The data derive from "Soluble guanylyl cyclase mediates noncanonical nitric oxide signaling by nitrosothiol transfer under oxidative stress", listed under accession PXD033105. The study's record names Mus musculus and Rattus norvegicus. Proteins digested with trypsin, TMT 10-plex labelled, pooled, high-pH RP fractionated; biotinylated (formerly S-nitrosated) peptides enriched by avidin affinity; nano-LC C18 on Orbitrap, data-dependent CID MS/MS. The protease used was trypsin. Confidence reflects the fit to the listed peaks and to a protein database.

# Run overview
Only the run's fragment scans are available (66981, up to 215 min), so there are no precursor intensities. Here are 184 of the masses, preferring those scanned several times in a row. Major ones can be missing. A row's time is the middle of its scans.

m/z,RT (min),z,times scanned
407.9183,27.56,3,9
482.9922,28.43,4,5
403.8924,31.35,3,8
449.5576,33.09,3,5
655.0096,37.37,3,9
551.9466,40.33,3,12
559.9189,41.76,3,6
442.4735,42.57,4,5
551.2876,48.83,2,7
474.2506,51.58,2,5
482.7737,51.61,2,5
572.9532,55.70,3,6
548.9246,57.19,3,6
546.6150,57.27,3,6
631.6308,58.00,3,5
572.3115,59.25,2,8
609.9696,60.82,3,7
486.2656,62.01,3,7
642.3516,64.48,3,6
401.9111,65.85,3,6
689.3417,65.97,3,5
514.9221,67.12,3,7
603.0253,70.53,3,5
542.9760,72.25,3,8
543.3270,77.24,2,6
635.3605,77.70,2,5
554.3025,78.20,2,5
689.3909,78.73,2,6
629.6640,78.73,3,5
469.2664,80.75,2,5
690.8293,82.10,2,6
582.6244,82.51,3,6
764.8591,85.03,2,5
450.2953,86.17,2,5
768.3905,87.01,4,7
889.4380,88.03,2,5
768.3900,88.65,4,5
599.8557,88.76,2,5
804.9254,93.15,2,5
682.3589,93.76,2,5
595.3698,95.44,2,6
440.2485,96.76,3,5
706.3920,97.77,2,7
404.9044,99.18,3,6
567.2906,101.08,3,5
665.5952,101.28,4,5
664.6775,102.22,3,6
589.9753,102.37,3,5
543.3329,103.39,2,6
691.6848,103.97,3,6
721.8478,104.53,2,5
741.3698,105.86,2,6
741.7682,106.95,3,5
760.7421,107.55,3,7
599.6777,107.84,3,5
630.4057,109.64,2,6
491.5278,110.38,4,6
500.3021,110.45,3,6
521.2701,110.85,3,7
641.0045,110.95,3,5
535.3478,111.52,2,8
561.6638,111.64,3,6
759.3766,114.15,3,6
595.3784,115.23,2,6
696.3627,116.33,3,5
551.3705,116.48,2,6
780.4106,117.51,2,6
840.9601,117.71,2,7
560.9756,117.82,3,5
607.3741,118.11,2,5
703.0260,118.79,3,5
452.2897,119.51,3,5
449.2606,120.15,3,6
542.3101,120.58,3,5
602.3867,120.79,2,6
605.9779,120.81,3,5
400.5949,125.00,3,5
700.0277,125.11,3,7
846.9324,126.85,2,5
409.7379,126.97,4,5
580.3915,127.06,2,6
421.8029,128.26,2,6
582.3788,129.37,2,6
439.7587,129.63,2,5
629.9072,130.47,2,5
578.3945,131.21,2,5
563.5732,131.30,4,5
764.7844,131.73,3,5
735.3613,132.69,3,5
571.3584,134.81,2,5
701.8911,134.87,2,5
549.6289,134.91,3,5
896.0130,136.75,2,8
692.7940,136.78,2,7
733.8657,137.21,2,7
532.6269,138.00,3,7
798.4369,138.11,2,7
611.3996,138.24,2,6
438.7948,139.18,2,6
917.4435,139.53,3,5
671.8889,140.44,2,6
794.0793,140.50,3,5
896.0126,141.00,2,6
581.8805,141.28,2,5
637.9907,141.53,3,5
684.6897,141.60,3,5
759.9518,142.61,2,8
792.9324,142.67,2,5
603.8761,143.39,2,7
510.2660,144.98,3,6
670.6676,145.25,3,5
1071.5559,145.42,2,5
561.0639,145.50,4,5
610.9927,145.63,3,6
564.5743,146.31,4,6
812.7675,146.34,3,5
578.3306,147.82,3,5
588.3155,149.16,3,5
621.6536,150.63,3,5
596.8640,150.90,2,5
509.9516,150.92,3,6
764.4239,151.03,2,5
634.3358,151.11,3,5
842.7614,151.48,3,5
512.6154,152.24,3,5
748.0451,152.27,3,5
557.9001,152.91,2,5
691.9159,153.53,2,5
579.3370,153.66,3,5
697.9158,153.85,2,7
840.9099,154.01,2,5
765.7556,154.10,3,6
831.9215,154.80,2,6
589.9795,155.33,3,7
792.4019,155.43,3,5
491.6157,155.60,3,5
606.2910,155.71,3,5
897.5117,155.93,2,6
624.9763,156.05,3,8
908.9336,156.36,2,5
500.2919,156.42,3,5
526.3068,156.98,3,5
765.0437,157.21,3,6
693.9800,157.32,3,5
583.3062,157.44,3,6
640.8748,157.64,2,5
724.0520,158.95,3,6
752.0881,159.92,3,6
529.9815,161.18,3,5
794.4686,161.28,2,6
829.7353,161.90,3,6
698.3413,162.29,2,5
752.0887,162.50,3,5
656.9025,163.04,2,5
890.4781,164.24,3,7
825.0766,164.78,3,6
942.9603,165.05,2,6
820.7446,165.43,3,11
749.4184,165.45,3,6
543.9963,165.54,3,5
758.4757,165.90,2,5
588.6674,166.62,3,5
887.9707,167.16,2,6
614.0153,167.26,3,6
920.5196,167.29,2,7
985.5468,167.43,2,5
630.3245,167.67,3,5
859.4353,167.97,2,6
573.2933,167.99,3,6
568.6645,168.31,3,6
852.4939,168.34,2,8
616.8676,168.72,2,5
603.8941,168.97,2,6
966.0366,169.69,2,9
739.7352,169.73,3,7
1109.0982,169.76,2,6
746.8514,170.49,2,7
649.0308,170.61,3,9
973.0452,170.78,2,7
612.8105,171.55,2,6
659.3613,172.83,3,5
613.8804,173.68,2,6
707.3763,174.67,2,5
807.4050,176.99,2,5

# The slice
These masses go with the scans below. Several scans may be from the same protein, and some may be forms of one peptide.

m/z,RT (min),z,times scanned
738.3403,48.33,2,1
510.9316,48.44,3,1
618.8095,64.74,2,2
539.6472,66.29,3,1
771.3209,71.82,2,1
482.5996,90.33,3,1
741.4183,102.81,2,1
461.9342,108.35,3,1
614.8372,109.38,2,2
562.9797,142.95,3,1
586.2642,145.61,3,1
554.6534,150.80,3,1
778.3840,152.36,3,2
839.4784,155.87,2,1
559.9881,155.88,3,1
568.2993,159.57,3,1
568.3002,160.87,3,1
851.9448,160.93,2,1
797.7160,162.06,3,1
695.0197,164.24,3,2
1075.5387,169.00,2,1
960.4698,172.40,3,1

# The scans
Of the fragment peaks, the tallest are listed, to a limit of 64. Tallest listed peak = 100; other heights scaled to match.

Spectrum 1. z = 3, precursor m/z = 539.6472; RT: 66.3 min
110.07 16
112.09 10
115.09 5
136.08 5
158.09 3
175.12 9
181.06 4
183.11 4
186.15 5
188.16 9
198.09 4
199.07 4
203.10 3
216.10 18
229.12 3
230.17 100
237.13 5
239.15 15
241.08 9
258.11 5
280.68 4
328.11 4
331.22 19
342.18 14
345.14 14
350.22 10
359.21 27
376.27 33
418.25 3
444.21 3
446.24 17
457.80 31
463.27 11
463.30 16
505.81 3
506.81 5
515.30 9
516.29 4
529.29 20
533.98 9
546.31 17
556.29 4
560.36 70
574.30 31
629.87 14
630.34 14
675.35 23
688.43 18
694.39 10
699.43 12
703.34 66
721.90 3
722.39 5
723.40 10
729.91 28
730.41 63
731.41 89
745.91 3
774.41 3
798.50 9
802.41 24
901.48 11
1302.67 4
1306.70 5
Leading candidate: [TMT6plex]-ESQEVVRPSK[TMT6plex]
Est. probability: 99%
Protein: Nestin (Nes, P21263, Rattus norvegicus)
Assignments:
| m/z | ion |
|---|---|
| 112.09 | imm R-NH3 |
| 198.09 | int SQ-H2O |
| 216.10 | int SQ |
| 229.12 | int EV |
| 230.17 | intact tag |
| 258.11 | int QE |
| 280.68 | y3++ |
| 331.22 | a1 |
| 345.14 | int SQE |
| 350.22 | y4-NH3++ |
| 359.21 | b1 |
| 376.27 | y1 |
| 418.25 | a2 |
| 444.21 | int SQEV |
| 446.24 | b2 |
| 457.80 | y6++ |
| 463.30 | y2 |
| 529.29 | b7++ |
| 533.98 | parent-NH3+++ |
| 546.31 | a3 |
| 556.29 | b3-H2O |
| 560.36 | y3 |
| 574.30 | b3 |
| 629.87 | y9++ |
| 675.35 | a4 |
| 699.43 | y4-NH3 |
| 703.34 | b4 |
| 774.41 | a5 |
| 798.50 | y5-NH3 |
| 802.41 | b5 |
| 901.48 | b6 |

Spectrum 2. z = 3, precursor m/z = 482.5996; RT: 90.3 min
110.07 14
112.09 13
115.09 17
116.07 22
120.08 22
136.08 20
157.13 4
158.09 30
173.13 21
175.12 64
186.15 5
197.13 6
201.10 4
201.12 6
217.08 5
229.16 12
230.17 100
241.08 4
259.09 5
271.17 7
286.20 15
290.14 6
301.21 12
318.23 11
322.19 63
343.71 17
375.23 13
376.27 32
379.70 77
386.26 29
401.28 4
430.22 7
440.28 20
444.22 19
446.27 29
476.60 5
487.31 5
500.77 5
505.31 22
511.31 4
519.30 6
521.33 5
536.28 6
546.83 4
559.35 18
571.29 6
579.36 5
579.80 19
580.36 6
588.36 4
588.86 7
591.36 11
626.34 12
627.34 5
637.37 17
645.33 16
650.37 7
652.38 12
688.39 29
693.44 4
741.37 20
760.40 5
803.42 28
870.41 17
Leading candidate: [TMT6plex]-ARADDELASLR
Est. probability: 99%
Protein: Nestin (Nes, P21263, Rattus norvegicus)
Assignments:
| m/z | ion |
|---|---|
| 112.09 | imm R-NH3 |
| 158.09 | y1-NH3 |
| 173.13 | int SL-CO |
| 175.12 | y1 |
| 201.12 | int SL |
| 229.16 | b2++ |
| 230.17 | intact tag |
| 271.17 | y2-NH3 |
| 301.21 | b1 |
| 322.19 | b4++ |
| 375.23 | y3 |
| 379.70 | b5++ |
| 440.28 | b2-NH3 |
| 444.22 | b6++ |
| 446.27 | y4 |
| 476.60 | parent-H2O+++ |
| 500.77 | b7++ |
| 511.31 | b3-NH3 |
| 536.28 | b8++ |
| 559.35 | y5 |
| 579.80 | b9++ |
| 626.34 | b4-NH3 |
| 627.34 | b10-H2O++ |
| 688.39 | y6 |
| 741.37 | b5-NH3 |
| 803.42 | y7 |
| 870.41 | b6-NH3 |

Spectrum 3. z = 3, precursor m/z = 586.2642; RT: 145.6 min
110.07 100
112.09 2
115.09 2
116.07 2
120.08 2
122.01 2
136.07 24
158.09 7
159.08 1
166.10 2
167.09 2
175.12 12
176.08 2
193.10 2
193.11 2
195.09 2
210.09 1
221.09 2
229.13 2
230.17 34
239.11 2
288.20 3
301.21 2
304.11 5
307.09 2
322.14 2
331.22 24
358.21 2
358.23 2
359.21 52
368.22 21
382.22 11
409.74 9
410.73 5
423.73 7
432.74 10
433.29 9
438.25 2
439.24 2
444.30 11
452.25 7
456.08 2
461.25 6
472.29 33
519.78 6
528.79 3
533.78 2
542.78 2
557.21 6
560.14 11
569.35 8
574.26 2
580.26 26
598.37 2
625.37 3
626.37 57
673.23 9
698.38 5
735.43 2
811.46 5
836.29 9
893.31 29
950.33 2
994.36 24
Leading candidate: [TMT6plex]-ELPGHTGYLSC[Methylthio]C[Methylthio]R
Est. probability: 99%
Protein: Guanine nucleotide-binding protein G(I)/G(S)/G(T) subunit beta-2 (Gnb2, P54313, Rattus norvegicus) (or a close relative)
Assignments:
| m/z | ion |
|---|---|
| 110.07 | imm H |
| 112.09 | imm R-NH3 |
| 136.07 | imm Y |
| 158.09 | y1-NH3 |
| 159.08 | int TG |
| 167.09 | int GH-CO |
| 175.12 | y1 |
| 193.10 | int GY-CO |
| 195.09 | int GH |
| 221.09 | int GY |
| 230.17 | intact tag |
| 239.11 | int HT |
| 307.09 | y2-NH3 |
| 322.14 | int TGY |
| 331.22 | a1 |
| 359.21 | b1 |
| 382.22 | b5++ |
| 423.73 | b6-H2O++ |
| 432.74 | b6++ |
| 444.30 | a2 |
| 452.25 | b7-H2O++ |
| 456.08 | y3-NH3 |
| 461.25 | b7++ |
| 472.29 | b2 |
| 533.78 | b8-H2O++ |
| 542.78 | b8++ |
| 557.21 | y9-H2O++ |
| 560.14 | y4 |
| 569.35 | b3 |
| 580.26 | parent-H2O+++ |
| 598.37 | a4 |
| 626.37 | b4 |
| 673.23 | y5 |
| 836.29 | y6 |
| 893.31 | y7 |
| 994.36 | y8 |

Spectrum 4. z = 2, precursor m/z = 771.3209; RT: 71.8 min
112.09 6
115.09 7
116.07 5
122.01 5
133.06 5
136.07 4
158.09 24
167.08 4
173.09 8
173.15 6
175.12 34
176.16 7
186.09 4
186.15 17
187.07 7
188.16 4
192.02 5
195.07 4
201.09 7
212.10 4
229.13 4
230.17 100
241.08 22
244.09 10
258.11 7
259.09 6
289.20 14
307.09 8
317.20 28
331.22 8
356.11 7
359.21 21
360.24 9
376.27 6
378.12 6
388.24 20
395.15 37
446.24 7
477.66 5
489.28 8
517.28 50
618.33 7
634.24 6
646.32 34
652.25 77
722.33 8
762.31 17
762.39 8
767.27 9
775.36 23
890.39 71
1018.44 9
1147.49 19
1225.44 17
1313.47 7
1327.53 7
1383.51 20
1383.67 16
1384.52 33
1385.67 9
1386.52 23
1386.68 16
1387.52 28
Leading candidate: [TMT6plex]-SAEEEDQEAC[Methylthio]R
Est. probability: 99%
Protein: Nestin (Nes, P21263, Rattus norvegicus)
Assignments:
| m/z | ion |
|---|---|
| 112.09 | imm R-NH3 |
| 158.09 | y1-NH3 |
| 173.09 | int AE-CO |
| 175.12 | y1 |
| 201.09 | int AE |
| 230.17 | intact tag |
| 241.08 | int EE-H2O |
| 244.09 | int DQ |
| 258.11 | int QE |
| 259.09 | int EE |
| 289.20 | a1 |
| 307.09 | y2-NH3 |
| 317.20 | b1 |
| 360.24 | a2 |
| 378.12 | y3-NH3 |
| 388.24 | b2 |
| 395.15 | y3 |
| 489.28 | a3 |
| 517.28 | b3 |
| 618.33 | a4 |
| 634.24 | y5-H2O |
| 646.32 | b4 |
| 652.25 | y5 |
| 762.31 | parent-H2O++ |
| 767.27 | y6 |
| 775.36 | b5 |
| 890.39 | b6 |
| 1018.44 | b7 |
| 1147.49 | b8 |
| 1225.44 | y10 |

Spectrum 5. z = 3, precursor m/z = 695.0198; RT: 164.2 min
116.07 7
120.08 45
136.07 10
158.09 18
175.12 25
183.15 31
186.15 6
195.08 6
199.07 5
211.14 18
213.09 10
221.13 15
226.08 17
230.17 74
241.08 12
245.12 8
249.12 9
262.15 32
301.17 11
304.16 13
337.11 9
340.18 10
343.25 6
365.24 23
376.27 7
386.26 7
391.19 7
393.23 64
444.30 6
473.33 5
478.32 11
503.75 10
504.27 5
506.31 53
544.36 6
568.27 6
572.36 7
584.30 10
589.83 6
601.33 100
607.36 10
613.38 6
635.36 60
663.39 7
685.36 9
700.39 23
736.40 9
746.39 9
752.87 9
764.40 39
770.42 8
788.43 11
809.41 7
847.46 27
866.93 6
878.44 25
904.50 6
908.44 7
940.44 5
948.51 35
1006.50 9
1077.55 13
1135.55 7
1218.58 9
Leading candidate: [TMT6plex]-YLEENQETFVPLESR
Est. probability: 99%
Protein: Nestin (Nes, P21263, Rattus norvegicus)
Assignments:
| m/z | ion |
|---|---|
| 120.08 | imm F |
| 136.07 | imm Y |
| 158.09 | y1-NH3 |
| 175.12 | y1 |
| 183.15 | int PL-CO |
| 211.14 | int PL |
| 221.13 | int TF-CO |
| 230.17 | intact tag |
| 245.12 | y2-NH3 |
| 249.12 | int TF |
| 262.15 | y2 |
| 301.17 | y5++ |
| 340.18 | int PLE |
| 365.24 | a1 |
| 391.19 | y3 |
| 393.23 | b1 |
| 478.32 | a2 |
| 504.27 | y4 |
| 506.31 | b2 |
| 584.30 | y5-NH3 |
| 601.33 | y5 |
| 607.36 | a3 |
| 635.36 | b3 |
| 700.39 | y6 |
| 736.40 | a4 |
| 746.39 | b4-H2O |
| 764.40 | b4 |
| 847.46 | y7 |
| 878.44 | b5 |
| 948.51 | y8 |
| 1006.50 | b6 |
| 1077.55 | y9 |
| 1135.55 | b7 |
| 1218.58 | b8-H2O |

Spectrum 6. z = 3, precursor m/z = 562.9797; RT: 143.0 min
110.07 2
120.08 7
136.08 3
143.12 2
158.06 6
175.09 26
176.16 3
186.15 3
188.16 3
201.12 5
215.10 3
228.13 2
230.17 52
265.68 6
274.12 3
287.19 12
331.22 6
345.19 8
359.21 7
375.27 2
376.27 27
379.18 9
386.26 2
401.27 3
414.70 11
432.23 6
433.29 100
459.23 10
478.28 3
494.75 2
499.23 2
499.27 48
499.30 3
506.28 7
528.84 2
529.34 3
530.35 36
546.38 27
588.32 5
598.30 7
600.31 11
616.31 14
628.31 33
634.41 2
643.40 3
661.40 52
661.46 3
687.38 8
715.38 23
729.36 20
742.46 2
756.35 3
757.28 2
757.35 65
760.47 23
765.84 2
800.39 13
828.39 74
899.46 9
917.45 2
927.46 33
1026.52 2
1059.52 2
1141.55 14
Leading candidate: [TMT6plex]-GPDEEAVVDLGK[TMT6plex]
Est. probability: 99%
Protein: Sodium bicarbonate cotransporter 3 (Slc4a7, Q9R1N3, Rattus norvegicus)
Assignments:
| m/z | ion |
|---|---|
| 215.10 | int VD |
| 230.17 | intact tag |
| 287.19 | b1 |
| 376.27 | y1 |
| 433.29 | y2 |
| 499.27 | b3 |
| 546.38 | y3 |
| 600.31 | a4 |
| 628.31 | b4 |
| 643.40 | y4-H2O |
| 661.40 | y4 |
| 729.36 | a5 |
| 742.46 | y5-H2O |
| 757.35 | b5 |
| 760.47 | y5 |
| 800.39 | a6 |
| 828.39 | b6 |
| 899.46 | a7 |
| 927.46 | b7 |
| 1026.52 | b8 |
| 1141.55 | b9 |

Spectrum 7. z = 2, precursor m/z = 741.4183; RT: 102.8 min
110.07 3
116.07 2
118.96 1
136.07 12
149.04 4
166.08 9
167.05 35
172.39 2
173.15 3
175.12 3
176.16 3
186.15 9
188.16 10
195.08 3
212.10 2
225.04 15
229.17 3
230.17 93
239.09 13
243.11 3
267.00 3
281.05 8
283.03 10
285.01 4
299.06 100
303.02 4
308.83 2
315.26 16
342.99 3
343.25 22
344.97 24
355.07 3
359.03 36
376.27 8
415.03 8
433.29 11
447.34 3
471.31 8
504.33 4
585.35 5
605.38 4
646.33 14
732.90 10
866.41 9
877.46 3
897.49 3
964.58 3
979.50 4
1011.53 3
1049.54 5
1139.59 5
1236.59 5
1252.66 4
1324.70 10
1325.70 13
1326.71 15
Leading candidate: [TMT6plex]-IQNYETAGK[TMT6plex]
Est. probability: 99%
Protein: Nestin (Nes, P21263, Rattus norvegicus)
Assignments:
| m/z | ion |
|---|---|
| 136.07 | imm Y |
| 230.17 | intact tag |
| 315.26 | a1 |
| 343.25 | b1 |
| 376.27 | y1 |
| 433.29 | y2 |
| 471.31 | b2 |
| 504.33 | y3 |
| 585.35 | b3 |
| 605.38 | y4 |
| 732.90 | parent-NH3++ |
| 877.46 | b5 |
| 897.49 | y6 |
| 1011.53 | y7 |
| 1049.54 | b7 |
| 1139.59 | y8 |

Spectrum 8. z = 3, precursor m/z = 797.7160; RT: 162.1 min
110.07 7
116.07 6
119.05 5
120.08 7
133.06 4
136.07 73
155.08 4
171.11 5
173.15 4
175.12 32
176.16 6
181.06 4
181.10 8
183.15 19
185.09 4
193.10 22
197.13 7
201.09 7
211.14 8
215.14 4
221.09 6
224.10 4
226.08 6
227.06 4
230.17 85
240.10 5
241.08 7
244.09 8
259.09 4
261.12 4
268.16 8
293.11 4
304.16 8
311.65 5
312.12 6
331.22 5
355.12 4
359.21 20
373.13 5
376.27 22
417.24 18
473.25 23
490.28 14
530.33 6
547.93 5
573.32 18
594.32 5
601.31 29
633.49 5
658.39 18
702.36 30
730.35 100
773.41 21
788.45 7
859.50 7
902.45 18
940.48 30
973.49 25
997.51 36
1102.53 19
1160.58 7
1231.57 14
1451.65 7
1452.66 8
Leading candidate: [TMT6plex]-ENQEPLGYEEAEDQILER
Est. probability: 99%
Protein: Nestin (Nes, P21263, Rattus norvegicus)
Assignments:
| m/z | ion |
|---|---|
| 136.07 | imm Y |
| 171.11 | int LG |
| 175.12 | y1 |
| 183.15 | int PL-CO |
| 193.10 | int GY-CO |
| 201.09 | int EA |
| 211.14 | int PL |
| 221.09 | int GY |
| 230.17 | intact tag |
| 241.08 | int EE-H2O |
| 244.09 | int DQ |
| 259.09 | int EE |
| 268.16 | int PLG |
| 293.11 | int YE |
| 304.16 | y2 |
| 331.22 | a1 |
| 355.12 | int EDQ-H2O |
| 359.21 | b1 |
| 373.13 | int EDQ |
| 417.24 | y3 |
| 473.25 | b2 |
| 530.33 | y4 |
| 573.32 | a3 |
| 601.31 | b3 |
| 658.39 | y5 |
| 702.36 | a4 |
| 730.35 | b4 |
| 773.41 | y6 |
| 902.45 | y7 |
| 940.48 | b6 |
| 973.49 | y8 |
| 997.51 | b7 |
| 1102.53 | y9 |
| 1160.58 | b8 |
| 1231.57 | y10 |
| 1451.65 | y12 |
| 1452.66 | y12 13C |

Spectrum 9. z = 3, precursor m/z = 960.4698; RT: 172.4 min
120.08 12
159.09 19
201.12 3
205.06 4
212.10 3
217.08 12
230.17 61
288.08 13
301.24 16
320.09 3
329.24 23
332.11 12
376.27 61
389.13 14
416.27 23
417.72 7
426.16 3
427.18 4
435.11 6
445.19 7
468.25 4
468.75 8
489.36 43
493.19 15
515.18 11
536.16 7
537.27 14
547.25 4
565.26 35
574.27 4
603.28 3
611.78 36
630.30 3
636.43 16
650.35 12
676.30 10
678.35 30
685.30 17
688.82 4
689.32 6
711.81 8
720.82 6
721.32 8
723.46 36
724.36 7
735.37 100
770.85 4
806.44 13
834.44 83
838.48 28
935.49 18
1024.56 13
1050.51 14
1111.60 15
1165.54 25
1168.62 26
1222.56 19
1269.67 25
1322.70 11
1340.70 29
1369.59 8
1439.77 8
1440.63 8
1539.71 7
Leading candidate: [TMT6plex]-VSC[Methylthio]LGVTDDGM[Oxidation]AVATGSWDSFLK[TMT6plex]
Est. probability: 99%
Protein: Guanine nucleotide-binding protein G(I)/G(S)/G(T) subunit beta-2 (Gnb2, P54313, Rattus norvegicus) (or a close relative)
Assignments:
| m/z | ion |
|---|---|
| 120.08 | imm F |
| 159.09 | imm W |
| 201.12 | int VT |
| 205.06 | int GM[Oxidation] |
| 217.08 | int TD |
| 230.17 | intact tag |
| 288.08 | int DDG |
| 301.24 | a1 |
| 320.09 | int DGM[Oxidation] |
| 329.24 | b1 |
| 332.11 | int TDD |
| 376.27 | y1 |
| 389.13 | int TDDG |
| 416.27 | b2 |
| 435.11 | int DDGM[Oxidation] |
| 489.36 | y2 |
| 537.27 | a3 |
| 547.25 | b3-H2O |
| 565.26 | b3 |
| 636.43 | y3 |
| 650.35 | a4 |
| 678.35 | b4 |
| 723.46 | y4 |
| 735.37 | b5 |
| 806.44 | a6 |
| 834.44 | b6 |
| 838.48 | y5 |
| 935.49 | b7 |
| 1024.56 | y6 |
| 1050.51 | b8 |
| 1111.60 | y7 |
| 1165.54 | b9 |
| 1168.62 | y8 |
| 1222.56 | b10 |
| 1269.67 | y9 |
| 1322.70 | y10-H2O |
| 1340.70 | y10 |
| 1369.59 | b11 |
| 1439.77 | y11 |
| 1440.63 | b12 |
| 1539.71 | b13 |

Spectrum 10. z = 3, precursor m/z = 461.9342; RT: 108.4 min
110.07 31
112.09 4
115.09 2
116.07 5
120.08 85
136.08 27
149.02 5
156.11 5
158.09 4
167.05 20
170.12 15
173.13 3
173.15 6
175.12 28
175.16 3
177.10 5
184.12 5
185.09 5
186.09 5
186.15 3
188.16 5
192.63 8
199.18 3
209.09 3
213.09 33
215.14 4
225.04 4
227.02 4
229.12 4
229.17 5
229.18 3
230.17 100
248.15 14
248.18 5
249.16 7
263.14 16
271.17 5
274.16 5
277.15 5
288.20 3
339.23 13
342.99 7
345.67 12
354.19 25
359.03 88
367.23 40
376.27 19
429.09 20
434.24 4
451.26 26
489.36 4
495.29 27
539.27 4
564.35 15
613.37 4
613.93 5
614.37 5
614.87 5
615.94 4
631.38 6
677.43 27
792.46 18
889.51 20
Leading candidate: [TMT6plex]-HQPDLIYLR
Est. probability: 99%
Protein: Sodium bicarbonate cotransporter 3 (Slc4a7, Q9R1N3, Rattus norvegicus)
Assignments:
| m/z | ion |
|---|---|
| 110.07 | imm H |
| 112.09 | imm R-NH3 |
| 136.08 | imm Y |
| 158.09 | y1-NH3 |
| 175.12 | y1 |
| 184.12 | b1++ |
| 230.17 | intact tag |
| 248.15 | b2++ |
| 271.17 | y2-NH3 |
| 274.16 | y4-NH3++ |
| 288.20 | y2 |
| 339.23 | a1 |
| 345.67 | b4-NH3++ |
| 354.19 | b4++ |
| 367.23 | b1 |
| 434.24 | y3-NH3 |
| 451.26 | y3 |
| 495.29 | b2 |
| 564.35 | y4 |
| 677.43 | y5 |
| 792.46 | y6 |
| 889.51 | y7 |

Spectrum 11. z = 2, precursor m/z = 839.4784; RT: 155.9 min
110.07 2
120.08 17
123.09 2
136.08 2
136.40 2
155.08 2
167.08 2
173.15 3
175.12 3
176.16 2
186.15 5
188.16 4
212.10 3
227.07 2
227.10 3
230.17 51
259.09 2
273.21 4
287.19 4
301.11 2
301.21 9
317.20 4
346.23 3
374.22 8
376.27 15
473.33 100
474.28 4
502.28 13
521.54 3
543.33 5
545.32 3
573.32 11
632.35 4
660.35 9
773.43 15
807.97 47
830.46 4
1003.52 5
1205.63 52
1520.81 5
Leading candidate: [TMT6plex]-GSQASLGFLDPK[TMT6plex]
Est. probability: 99%
Protein: Nestin (Nes, P21263, Rattus norvegicus)
Assignments:
| m/z | ion |
|---|---|
| 120.08 | imm F |
| 230.17 | intact tag |
| 287.19 | b1 |
| 346.23 | a2 |
| 374.22 | b2 |
| 376.27 | y1 |
| 473.33 | y2 |
| 474.28 | a3 |
| 502.28 | b3 |
| 545.32 | a4 |
| 573.32 | b4 |
| 632.35 | a5 |
| 660.35 | b5 |
| 773.43 | b6 |
| 1205.63 | b10 |

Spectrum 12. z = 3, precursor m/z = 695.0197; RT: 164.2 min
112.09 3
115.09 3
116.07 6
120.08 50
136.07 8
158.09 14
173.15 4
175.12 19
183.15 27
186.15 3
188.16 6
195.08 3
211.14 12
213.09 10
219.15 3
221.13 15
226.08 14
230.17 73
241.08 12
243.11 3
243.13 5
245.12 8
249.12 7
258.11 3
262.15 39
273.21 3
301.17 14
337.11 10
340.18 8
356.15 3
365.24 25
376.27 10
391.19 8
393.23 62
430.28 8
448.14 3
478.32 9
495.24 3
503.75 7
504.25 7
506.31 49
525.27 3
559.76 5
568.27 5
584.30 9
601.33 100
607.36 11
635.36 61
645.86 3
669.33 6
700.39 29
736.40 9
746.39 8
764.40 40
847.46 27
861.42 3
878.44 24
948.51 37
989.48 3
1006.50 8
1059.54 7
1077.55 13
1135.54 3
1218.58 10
The same precursor as scan 5 and at about the same time. Recurring here: that scan's y2, y3, y5, y5++, y6, y7, y8 and y9.
Leading candidate: [TMT6plex]-YLEENQETFVPLESR
Est. probability: 99%
Protein: Nestin (Nes, P21263, Rattus norvegicus)
Assignments:
| m/z | ion |
|---|---|
| 112.09 | imm R-NH3 |
| 120.08 | imm F |
| 136.07 | imm Y |
| 158.09 | y1-NH3 |
| 175.12 | y1 |
| 183.15 | int PL-CO |
| 211.14 | int PL |
| 221.13 | int TF-CO |
| 230.17 | intact tag |
| 243.11 | int NQ |
| 243.13 | int LE |
| 245.12 | y2-NH3 |
| 249.12 | int TF |
| 258.11 | int QE |
| 262.15 | y2 |
| 301.17 | y5++ |
| 340.18 | int PLE |
| 365.24 | a1 |
| 391.19 | y3 |
| 393.23 | b1 |
| 478.32 | a2 |
| 506.31 | b2 |
| 584.30 | y5-NH3 |
| 601.33 | y5 |
| 607.36 | a3 |
| 635.36 | b3 |
| 700.39 | y6 |
| 736.40 | a4 |
| 746.39 | b4-H2O |
| 764.40 | b4 |
| 847.46 | y7 |
| 878.44 | b5 |
| 948.51 | y8 |
| 989.48 | b6-NH3 |
| 1006.50 | b6 |
| 1059.54 | y9-H2O |
| 1077.55 | y9 |
| 1135.54 | b7 |
| 1218.58 | b8-H2O |

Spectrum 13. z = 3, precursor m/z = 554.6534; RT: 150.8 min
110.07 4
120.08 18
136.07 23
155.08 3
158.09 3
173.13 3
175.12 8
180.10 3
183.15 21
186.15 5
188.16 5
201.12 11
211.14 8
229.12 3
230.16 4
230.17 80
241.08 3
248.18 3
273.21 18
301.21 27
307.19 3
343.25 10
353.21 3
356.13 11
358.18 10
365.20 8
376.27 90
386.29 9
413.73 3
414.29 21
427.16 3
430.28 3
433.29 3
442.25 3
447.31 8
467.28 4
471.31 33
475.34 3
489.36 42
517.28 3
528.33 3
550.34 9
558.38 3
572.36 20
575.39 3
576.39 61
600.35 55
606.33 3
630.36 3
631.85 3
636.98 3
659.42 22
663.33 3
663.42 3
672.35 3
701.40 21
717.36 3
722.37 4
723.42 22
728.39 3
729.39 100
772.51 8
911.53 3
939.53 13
Leading candidate: [TMT6plex]-ALGEEPLM[Oxidation]SLK[TMT6plex]
Est. probability: 99%
Protein: Nestin (Nes, P21263, Rattus norvegicus)
Assignments:
| m/z | ion |
|---|---|
| 173.13 | int SL-CO |
| 183.15 | int PL-CO |
| 201.12 | int SL |
| 211.14 | int PL |
| 230.17 | intact tag |
| 273.21 | a1 |
| 301.21 | b1 |
| 353.21 | y4-H2O++ |
| 358.18 | int PLM[Oxidation] |
| 376.27 | y1 |
| 386.29 | a2 |
| 414.29 | b2 |
| 467.28 | y6++ |
| 471.31 | b3 |
| 489.36 | y2 |
| 558.38 | y3-H2O |
| 572.36 | a4 |
| 576.39 | y3 |
| 600.35 | b4 |
| 659.42 | y4-CH4SO |
| 701.40 | a5 |
| 723.42 | y4 |
| 729.39 | b5 |
| 772.51 | y5-CH4SO |
| 911.53 | a7 |
| 939.53 | b7 |

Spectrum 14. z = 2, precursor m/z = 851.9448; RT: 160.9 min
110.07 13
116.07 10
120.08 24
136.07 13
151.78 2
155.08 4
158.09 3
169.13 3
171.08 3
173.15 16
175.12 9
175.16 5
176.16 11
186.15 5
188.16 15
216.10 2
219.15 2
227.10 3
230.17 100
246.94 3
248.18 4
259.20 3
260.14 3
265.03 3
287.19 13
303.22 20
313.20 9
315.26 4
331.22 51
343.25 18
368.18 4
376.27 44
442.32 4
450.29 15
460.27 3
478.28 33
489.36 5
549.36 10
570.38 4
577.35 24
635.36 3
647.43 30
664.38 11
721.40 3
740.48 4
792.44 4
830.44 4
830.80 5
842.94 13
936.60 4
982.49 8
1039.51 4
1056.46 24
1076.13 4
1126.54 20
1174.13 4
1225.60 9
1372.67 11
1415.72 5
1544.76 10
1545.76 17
Leading candidate: [TMT6plex]-TFVSGAC[Methylthio]DASIK[TMT6plex]
Est. probability: 99%
Protein: Guanine nucleotide-binding protein G(I)/G(S)/G(T) subunit beta-2 (Gnb2, P54313, Rattus norvegicus)
Assignments:
| m/z | ion |
|---|---|
| 120.08 | imm F |
| 216.10 | int SGA |
| 230.17 | intact tag |
| 265.03 | int C[Methylthio]D |
| 303.22 | a1 |
| 331.22 | b1 |
| 376.27 | y1 |
| 450.29 | a2 |
| 460.27 | b2-H2O |
| 478.28 | b2 |
| 489.36 | y2 |
| 549.36 | a3 |
| 577.35 | b3 |
| 647.43 | y4 |
| 664.38 | b4 |
| 721.40 | b5 |
| 792.44 | b6 |
| 842.94 | parent-H2O++ |
| 982.49 | y7 |
| 1039.51 | y8 |
| 1056.46 | b8 |
| 1126.54 | y9 |
| 1225.60 | y10 |
| 1372.67 | y11 |

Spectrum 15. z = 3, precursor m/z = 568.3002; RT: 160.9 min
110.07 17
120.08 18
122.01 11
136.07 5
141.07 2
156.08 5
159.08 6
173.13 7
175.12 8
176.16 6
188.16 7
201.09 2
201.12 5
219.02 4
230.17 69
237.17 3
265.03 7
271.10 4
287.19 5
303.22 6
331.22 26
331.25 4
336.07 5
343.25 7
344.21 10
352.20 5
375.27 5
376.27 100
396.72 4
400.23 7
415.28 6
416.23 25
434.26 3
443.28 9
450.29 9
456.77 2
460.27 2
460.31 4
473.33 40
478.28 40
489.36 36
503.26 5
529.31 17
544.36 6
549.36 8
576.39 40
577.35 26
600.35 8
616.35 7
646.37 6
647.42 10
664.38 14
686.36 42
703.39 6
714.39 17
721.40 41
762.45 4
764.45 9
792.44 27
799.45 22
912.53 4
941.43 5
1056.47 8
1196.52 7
The same neutral mass as scan 14, at another charge and at about the same time. The peaks in common include scan 14's b3, b4, b5, b6, b8, y1, y2 and y4.
Leading candidate: [TMT6plex]-TFVSGAC[Methylthio]DASIK[TMT6plex]
Est. probability: 99%
Protein: Guanine nucleotide-binding protein G(I)/G(S)/G(T) subunit beta-2 (Gnb2, P54313, Rattus norvegicus)
Assignments:
| m/z | ion |
|---|---|
| 120.08 | imm F |
| 141.07 | int AS-H2O |
| 159.08 | int AS |
| 173.13 | int SI-CO |
| 201.12 | int SI |
| 230.17 | intact tag |
| 265.03 | int C[Methylthio]D |
| 303.22 | a1 |
| 331.22 | b1 |
| 336.07 | int AC[Methylthio]D |
| 376.27 | y1 |
| 450.29 | a2 |
| 460.27 | b2-H2O |
| 478.28 | b2 |
| 489.36 | y2 |
| 549.36 | a3 |
| 576.39 | y3 |
| 577.35 | b3 |
| 646.37 | b4-H2O |
| 647.42 | y4 |
| 664.38 | b4 |
| 703.39 | b5-H2O |
| 721.40 | b5 |
| 762.45 | y5 |
| 764.45 | a6 |
| 792.44 | b6 |
| 941.43 | b7 |
| 1056.47 | b8 |
| 1196.52 | b10-H2O |

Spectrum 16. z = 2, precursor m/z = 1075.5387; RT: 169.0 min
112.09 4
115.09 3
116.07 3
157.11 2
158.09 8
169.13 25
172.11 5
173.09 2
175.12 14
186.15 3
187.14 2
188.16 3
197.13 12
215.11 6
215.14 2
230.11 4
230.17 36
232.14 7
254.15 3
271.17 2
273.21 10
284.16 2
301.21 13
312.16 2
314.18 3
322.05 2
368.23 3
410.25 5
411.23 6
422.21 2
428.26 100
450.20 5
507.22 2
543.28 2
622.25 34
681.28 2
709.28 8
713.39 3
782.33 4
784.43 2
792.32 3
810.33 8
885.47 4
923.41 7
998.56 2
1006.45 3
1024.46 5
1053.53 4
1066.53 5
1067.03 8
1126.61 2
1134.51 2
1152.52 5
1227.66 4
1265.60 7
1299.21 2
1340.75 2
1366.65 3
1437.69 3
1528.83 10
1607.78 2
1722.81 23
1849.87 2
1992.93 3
Leading candidate: [TMT6plex]-AC[Methylthio]GDSTLTQITAGLDPVGR
Est. probability: 99%
Protein: Guanine nucleotide-binding protein G(I)/G(S)/G(T) subunit beta-2 (Gnb2, P54313, Rattus norvegicus)
Assignments:
| m/z | ion |
|---|---|
| 112.09 | imm R-NH3 |
| 157.11 | y1-H2O |
| 158.09 | y1-NH3 |
| 169.13 | int PV-CO |
| 173.09 | int TA |
| 175.12 | y1 |
| 187.14 | int TL-CO |
| 197.13 | int PV |
| 215.11 | y2-NH3 |
| 215.14 | int TL |
| 230.11 | int TQ |
| 230.17 | intact tag |
| 232.14 | y2 |
| 254.15 | int PVG |
| 273.21 | a1 |
| 301.21 | b1 |
| 314.18 | y3-NH3 |
| 322.05 | int C[Methylthio]GD |
| 410.25 | y4-H2O |
| 411.23 | y4-NH3 |
| 422.21 | a2 |
| 428.26 | y4 |
| 450.20 | b2 |
| 507.22 | b3 |
| 543.28 | y5 |
| 622.25 | b4 |
| 681.28 | a5 |
| 709.28 | b5 |
| 713.39 | y7 |
| 782.33 | a6 |
| 784.43 | y8 |
| 792.32 | b6-H2O |
| 810.33 | b6 |
| 885.47 | y9 |
| 923.41 | b7 |
| 998.56 | y10 |
| 1006.45 | b8-H2O |
| 1024.46 | b8 |
| 1066.53 | parent-H2O++ |
| 1067.03 | parent-NH3++ |
| 1126.61 | y11 |
| 1134.51 | b9-H2O |
| 1152.52 | b9 |
| 1227.66 | y12 |
| 1265.60 | b10 |
| 1340.75 | y13 |
| 1366.65 | b11 |
| 1437.69 | b12 |
| 1528.83 | y15 |
| 1607.78 | b14 |
| 1722.81 | b15 |
| 1849.87 | y18 |

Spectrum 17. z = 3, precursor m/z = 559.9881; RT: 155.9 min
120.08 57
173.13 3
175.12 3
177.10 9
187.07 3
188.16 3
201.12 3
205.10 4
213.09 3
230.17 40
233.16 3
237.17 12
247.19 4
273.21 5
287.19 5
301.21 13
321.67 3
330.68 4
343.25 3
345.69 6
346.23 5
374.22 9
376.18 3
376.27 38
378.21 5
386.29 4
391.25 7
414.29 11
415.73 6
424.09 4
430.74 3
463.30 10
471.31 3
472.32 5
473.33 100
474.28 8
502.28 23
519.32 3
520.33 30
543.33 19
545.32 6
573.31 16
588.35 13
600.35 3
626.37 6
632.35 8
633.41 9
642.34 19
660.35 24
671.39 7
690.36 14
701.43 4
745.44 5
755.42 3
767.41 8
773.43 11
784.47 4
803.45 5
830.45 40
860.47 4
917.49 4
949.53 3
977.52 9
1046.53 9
Same neutral mass as scan 11, in a different charge state and at about the same time. Shared peaks include scan 11's b1, b2, b3, b4, b5, b6, y1 and y2.
Leading candidate: [TMT6plex]-GSQASLGFLDPK[TMT6plex]
Est. probability: 99%
Protein: Nestin (Nes, P21263, Rattus norvegicus)
Assignments:
| m/z | ion |
|---|---|
| 120.08 | imm F |
| 173.13 | int SL-CO |
| 177.10 | int GF-CO |
| 201.12 | int SL |
| 205.10 | int GF |
| 213.09 | int DP |
| 230.17 | intact tag |
| 237.17 | y2++ |
| 287.19 | b1 |
| 346.23 | a2 |
| 374.22 | b2 |
| 376.18 | int FLD |
| 376.27 | y1 |
| 473.33 | y2 |
| 474.28 | a3 |
| 502.28 | b3 |
| 545.32 | a4 |
| 573.31 | b4 |
| 588.35 | y3 |
| 632.35 | a5 |
| 642.34 | b5-H2O |
| 660.35 | b5 |
| 701.43 | y4 |
| 745.44 | a6 |
| 755.42 | b6-H2O |
| 773.43 | b6 |
| 830.45 | b7 |
| 949.53 | a8 |
| 977.52 | b8 |
Probable second peptide in the scan: [TMT6plex]-AIEM[Oxidation]LGGELGSK[TMT6plex], charge 3, m/z 560.32; its peaks: b2 414.29, y2 463.30, y3 520.33, b3 543.33, y4 633.41, b4 690.36, b5 803.45, b6 860.47, b7 917.49, b8 1046.53

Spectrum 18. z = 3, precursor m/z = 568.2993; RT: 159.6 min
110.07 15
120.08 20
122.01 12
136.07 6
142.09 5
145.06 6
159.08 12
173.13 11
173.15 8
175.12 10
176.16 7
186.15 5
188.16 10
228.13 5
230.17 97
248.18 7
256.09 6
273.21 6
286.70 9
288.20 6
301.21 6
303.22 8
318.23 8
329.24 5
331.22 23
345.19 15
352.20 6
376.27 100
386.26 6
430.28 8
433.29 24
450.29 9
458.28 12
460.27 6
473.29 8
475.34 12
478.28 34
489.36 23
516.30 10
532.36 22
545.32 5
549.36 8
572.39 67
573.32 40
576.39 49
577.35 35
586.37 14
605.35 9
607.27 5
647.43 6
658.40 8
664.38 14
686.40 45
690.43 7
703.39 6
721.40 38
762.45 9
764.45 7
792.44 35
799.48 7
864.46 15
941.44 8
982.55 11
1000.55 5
Same neutral mass as scan 14, in a different charge state. Recurring here: scan 14's b2, b3, b4, b5, b6, y1, y2 and y4.
Leading candidate: [TMT6plex]-TFVSGAC[Methylthio]DASIK[TMT6plex]
Est. probability: 99%
Protein: Guanine nucleotide-binding protein G(I)/G(S)/G(T) subunit beta-2 (Gnb2, P54313, Rattus norvegicus)
Assignments:
| m/z | ion |
|---|---|
| 120.08 | imm F |
| 145.06 | int SG |
| 159.08 | int AS |
| 230.17 | intact tag |
| 303.22 | a1 |
| 331.22 | b1 |
| 376.27 | y1 |
| 450.29 | a2 |
| 460.27 | b2-H2O |
| 478.28 | b2 |
| 489.36 | y2 |
| 549.36 | a3 |
| 576.39 | y3 |
| 577.35 | b3 |
| 647.43 | y4 |
| 664.38 | b4 |
| 703.39 | b5-H2O |
| 721.40 | b5 |
| 762.45 | y5 |
| 764.45 | a6 |
| 792.44 | b6 |
| 941.44 | b7 |

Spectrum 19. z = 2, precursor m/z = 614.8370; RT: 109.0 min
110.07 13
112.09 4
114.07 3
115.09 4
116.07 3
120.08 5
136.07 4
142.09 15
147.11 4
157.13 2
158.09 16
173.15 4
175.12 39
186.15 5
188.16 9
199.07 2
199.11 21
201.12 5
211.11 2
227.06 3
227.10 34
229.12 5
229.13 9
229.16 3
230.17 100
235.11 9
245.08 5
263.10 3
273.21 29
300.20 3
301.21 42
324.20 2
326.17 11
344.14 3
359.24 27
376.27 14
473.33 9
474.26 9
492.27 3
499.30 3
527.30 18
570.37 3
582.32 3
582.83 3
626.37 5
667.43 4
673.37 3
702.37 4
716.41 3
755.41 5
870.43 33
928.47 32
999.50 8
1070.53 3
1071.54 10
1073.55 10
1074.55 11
Leading candidate: [TMT6plex]-APEVEDLAR
Est. probability: 99%
Protein: Nestin (Nes, P21263, Rattus norvegicus)
Assignments:
| m/z | ion |
|---|---|
| 112.09 | imm R-NH3 |
| 158.09 | y1-NH3 |
| 175.12 | y1 |
| 199.11 | int PE-CO |
| 201.12 | int EV-CO |
| 211.11 | int EV-H2O |
| 227.06 | int ED-H2O |
| 227.10 | int PE |
| 229.12 | int EV |
| 229.13 | y2-NH3 |
| 230.17 | intact tag |
| 245.08 | int ED |
| 273.21 | a1 |
| 301.21 | b1 |
| 326.17 | int PEV |
| 344.14 | int VED |
| 359.24 | y3 |
| 474.26 | y4 |
| 499.30 | a3 |
| 527.30 | b3 |
| 626.37 | b4 |
| 702.37 | y6 |
| 755.41 | b5 |
| 870.43 | b6 |
| 928.47 | y8 |

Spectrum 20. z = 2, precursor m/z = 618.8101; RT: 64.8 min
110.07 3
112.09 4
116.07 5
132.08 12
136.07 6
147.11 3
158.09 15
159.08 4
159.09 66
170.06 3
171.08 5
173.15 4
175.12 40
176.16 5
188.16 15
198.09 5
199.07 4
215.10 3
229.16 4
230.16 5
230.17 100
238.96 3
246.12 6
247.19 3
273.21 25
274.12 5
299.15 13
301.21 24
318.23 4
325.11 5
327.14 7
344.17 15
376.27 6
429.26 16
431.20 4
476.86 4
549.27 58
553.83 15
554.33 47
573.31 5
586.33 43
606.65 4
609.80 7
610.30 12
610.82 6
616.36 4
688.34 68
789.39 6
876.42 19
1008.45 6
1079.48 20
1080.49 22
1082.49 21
Leading candidate: [TMT6plex]-AQSGDTSWR
Est. probability: 99%
Protein: Nestin (Nes, P21263, Rattus norvegicus)
Assignments:
| m/z | ion |
|---|---|
| 112.09 | imm R-NH3 |
| 158.09 | y1-NH3 |
| 159.09 | imm W |
| 175.12 | y1 |
| 230.17 | intact tag |
| 246.12 | int SW-CO |
| 273.21 | a1 |
| 274.12 | int SW |
| 301.21 | b1 |
| 344.17 | y2-NH3 |
| 429.26 | b2 |
| 431.20 | y3-NH3 |
| 549.27 | y4 |
| 573.31 | b4 |
| 609.80 | parent-H2O++ |
| 610.30 | parent-NH3++ |
| 688.34 | b5 |
| 789.39 | b6 |
| 876.42 | b7 |

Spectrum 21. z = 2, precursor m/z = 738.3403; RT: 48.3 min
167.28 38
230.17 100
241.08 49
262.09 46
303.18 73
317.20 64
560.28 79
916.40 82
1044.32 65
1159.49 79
Leading candidate: [TMT6plex]-SPEEEDQEAGR
Est. probability: 90%
Protein: Nestin (Nes, P21263, Rattus norvegicus)
Assignments:
| m/z | ion |
|---|---|
| 230.17 | intact tag |
| 303.18 | y3 |
| 317.20 | b1 |
| 560.28 | y5 |
| 916.40 | b6 |
| 1159.49 | y10 |

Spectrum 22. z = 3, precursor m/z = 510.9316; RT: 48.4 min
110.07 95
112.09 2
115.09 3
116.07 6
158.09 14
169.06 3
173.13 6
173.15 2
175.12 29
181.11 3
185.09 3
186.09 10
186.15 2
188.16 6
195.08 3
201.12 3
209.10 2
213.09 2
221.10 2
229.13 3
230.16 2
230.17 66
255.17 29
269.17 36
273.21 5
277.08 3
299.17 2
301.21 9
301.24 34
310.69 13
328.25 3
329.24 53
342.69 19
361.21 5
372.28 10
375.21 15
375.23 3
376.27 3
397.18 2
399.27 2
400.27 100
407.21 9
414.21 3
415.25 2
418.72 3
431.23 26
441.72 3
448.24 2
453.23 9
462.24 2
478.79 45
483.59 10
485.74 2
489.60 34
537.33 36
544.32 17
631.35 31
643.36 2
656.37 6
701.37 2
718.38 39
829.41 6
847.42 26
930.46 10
Leading candidate: [TMT6plex]-VAHM[Oxidation]ESSLGQAR
Est. probability: 99%
Protein: Nestin (Nes, P21263, Rattus norvegicus)
Assignments:
| m/z | ion |
|---|---|
| 110.07 | imm H |
| 112.09 | imm R-NH3 |
| 158.09 | y1-NH3 |
| 173.13 | int SL-CO |
| 175.12 | y1 |
| 181.11 | int AH-CO |
| 186.09 | int GQ |
| 201.12 | int SL |
| 209.10 | int AH |
| 229.13 | y2-NH3 |
| 230.17 | intact tag |
| 269.17 | b3++ |
| 277.08 | int M[Oxidation]E |
| 299.17 | int LGQ |
| 301.24 | a1 |
| 329.24 | b1 |
| 342.69 | b4++ |
| 372.28 | a2 |
| 400.27 | b2 |
| 407.21 | b5++ |
| 414.21 | y4-NH3 |
| 431.23 | y4 |
| 441.72 | b6-H2O++ |
| 489.60 | parent-CH4SO+++ |
| 537.33 | b3 |
| 544.32 | y5 |
| 631.35 | y6 |
| 718.38 | y7 |
| 829.41 | y8-H2O |
| 847.42 | y8 |
| 930.46 | y9-CH4SO |

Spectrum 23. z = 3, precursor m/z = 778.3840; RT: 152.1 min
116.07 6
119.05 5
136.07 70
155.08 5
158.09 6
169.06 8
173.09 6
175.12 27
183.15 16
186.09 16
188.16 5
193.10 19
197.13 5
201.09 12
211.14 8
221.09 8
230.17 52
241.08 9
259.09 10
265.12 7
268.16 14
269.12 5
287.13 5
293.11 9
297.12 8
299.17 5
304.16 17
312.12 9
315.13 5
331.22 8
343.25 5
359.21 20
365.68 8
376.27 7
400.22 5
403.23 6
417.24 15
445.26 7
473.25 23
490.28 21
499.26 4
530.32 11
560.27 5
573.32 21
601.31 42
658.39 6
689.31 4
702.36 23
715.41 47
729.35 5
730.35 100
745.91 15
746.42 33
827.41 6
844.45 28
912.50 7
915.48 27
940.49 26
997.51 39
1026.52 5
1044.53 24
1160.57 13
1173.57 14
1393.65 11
Leading candidate: [TMT6plex]-ENQEPLGYEEAEGQILER
Est. probability: 99%
Protein: Nestin (Nes, P21263, Rattus norvegicus)
Assignments:
| m/z | ion |
|---|---|
| 136.07 | imm Y |
| 158.09 | y1-NH3 |
| 173.09 | int EA-CO |
| 175.12 | y1 |
| 183.15 | int PL-CO |
| 186.09 | int GQ |
| 193.10 | int GY-CO |
| 201.09 | int EA |
| 211.14 | int PL |
| 221.09 | int GY |
| 230.17 | intact tag |
| 241.08 | int EE-H2O |
| 259.09 | int EE |
| 265.12 | int YE-CO |
| 268.16 | int PLG |
| 287.13 | y2-NH3 |
| 293.11 | int YE |
| 297.12 | int EGQ-H2O |
| 299.17 | int GQI |
| 304.16 | y2 |
| 315.13 | int EGQ |
| 331.22 | a1 |
| 359.21 | b1 |
| 400.22 | y3-NH3 |
| 417.24 | y3 |
| 445.26 | a2 |
| 473.25 | b2 |
| 530.32 | y4 |
| 560.27 | int PLGYE |
| 573.32 | a3 |
| 601.31 | b3 |
| 658.39 | y5 |
| 689.31 | int PLGYEE |
| 702.36 | a4 |
| 715.41 | y6 |
| 730.35 | b4 |
| 827.41 | b5 |
| 844.45 | y7 |
| 912.50 | a6 |
| 915.48 | y8 |
| 940.49 | b6 |
| 997.51 | b7 |
| 1026.52 | y9-H2O |
| 1044.53 | y9 |
| 1160.57 | b8 |
| 1173.57 | y10 |
| 1393.65 | y12 |

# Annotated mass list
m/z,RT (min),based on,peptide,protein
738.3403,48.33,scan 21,[TMT6plex]-SPEEEDQEAGR,Nes
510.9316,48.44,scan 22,[TMT6plex]-VAHM[Oxidation]ESSLGQAR,Nes
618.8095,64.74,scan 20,[TMT6plex]-AQSGDTSWR,Nes
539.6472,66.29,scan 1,[TMT6plex]-ESQEVVRPSK[TMT6plex],Nes
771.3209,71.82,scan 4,[TMT6plex]-SAEEEDQEAC[Methylthio]R,Nes
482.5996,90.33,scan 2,[TMT6plex]-ARADDELASLR,Nes
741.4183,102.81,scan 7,[TMT6plex]-IQNYETAGK[TMT6plex],Nes
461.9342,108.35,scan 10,[TMT6plex]-HQPDLIYLR,Slc4a7
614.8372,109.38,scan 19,[TMT6plex]-APEVEDLAR,Nes
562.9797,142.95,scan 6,[TMT6plex]-GPDEEAVVDLGK[TMT6plex],Slc4a7
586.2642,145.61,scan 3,[TMT6plex]-ELPGHTGYLSC[Methylthio]C[Methylthio]R,Gnb2 (or a close relative)
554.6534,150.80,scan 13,[TMT6plex]-ALGEEPLM[Oxidation]SLK[TMT6plex],Nes
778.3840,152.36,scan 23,[TMT6plex]-ENQEPLGYEEAEGQILER,Nes
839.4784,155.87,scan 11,[TMT6plex]-GSQASLGFLDPK[TMT6plex],Nes
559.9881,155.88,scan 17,[TMT6plex]-GSQASLGFLDPK[TMT6plex],Nes
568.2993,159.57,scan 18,[TMT6plex]-TFVSGAC[Methylthio]DASIK[TMT6plex],Gnb2
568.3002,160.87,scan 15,[TMT6plex]-TFVSGAC[Methylthio]DASIK[TMT6plex],Gnb2
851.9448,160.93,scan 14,[TMT6plex]-TFVSGAC[Methylthio]DASIK[TMT6plex],Gnb2
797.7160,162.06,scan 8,[TMT6plex]-ENQEPLGYEEAEDQILER,Nes
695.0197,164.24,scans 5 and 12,[TMT6plex]-YLEENQETFVPLESR,Nes
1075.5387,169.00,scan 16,[TMT6plex]-AC[Methylthio]GDSTLTQITAGLDPVGR,Gnb2
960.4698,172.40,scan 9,[TMT6plex]-VSC[Methylthio]LGVTDDGM[Oxidation]AVATGSWDSFLK[TMT6plex],Gnb2 (or a close relative)

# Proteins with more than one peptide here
- Scans 1, 2, 4, 5, 7, 8, 11, 12, 13, 17, 19, 20, 21, 22 and 23: 13 peptides of Nestin (Nes, P21263, Rattus norvegicus). These scans cover residues 45-64, 173-181, 198-209, 320-331, 537-556, 634-643, 700-717, 729-739, 773-783, 788-805 and 882-896 of its 1893 residues.
- Scans 3, 9, 14, 15, 16 and 18: 4 peptides of Guanine nucleotide-binding protein G(I)/G(S)/G(T) subunit beta-2 (Gnb2, P54313, Rattus norvegicus). These scans cover residues 24-42, 138-150, 198-209 and 315-337 of its 340 residues. 2 of the peptides could also come from a close relative.
- Scans 6 and 10: 2 peptides of Sodium bicarbonate cotransporter 3 (Slc4a7, Q9R1N3, Rattus norvegicus). These scans cover residues 17-28 and 1071-1079 of its 1218 residues.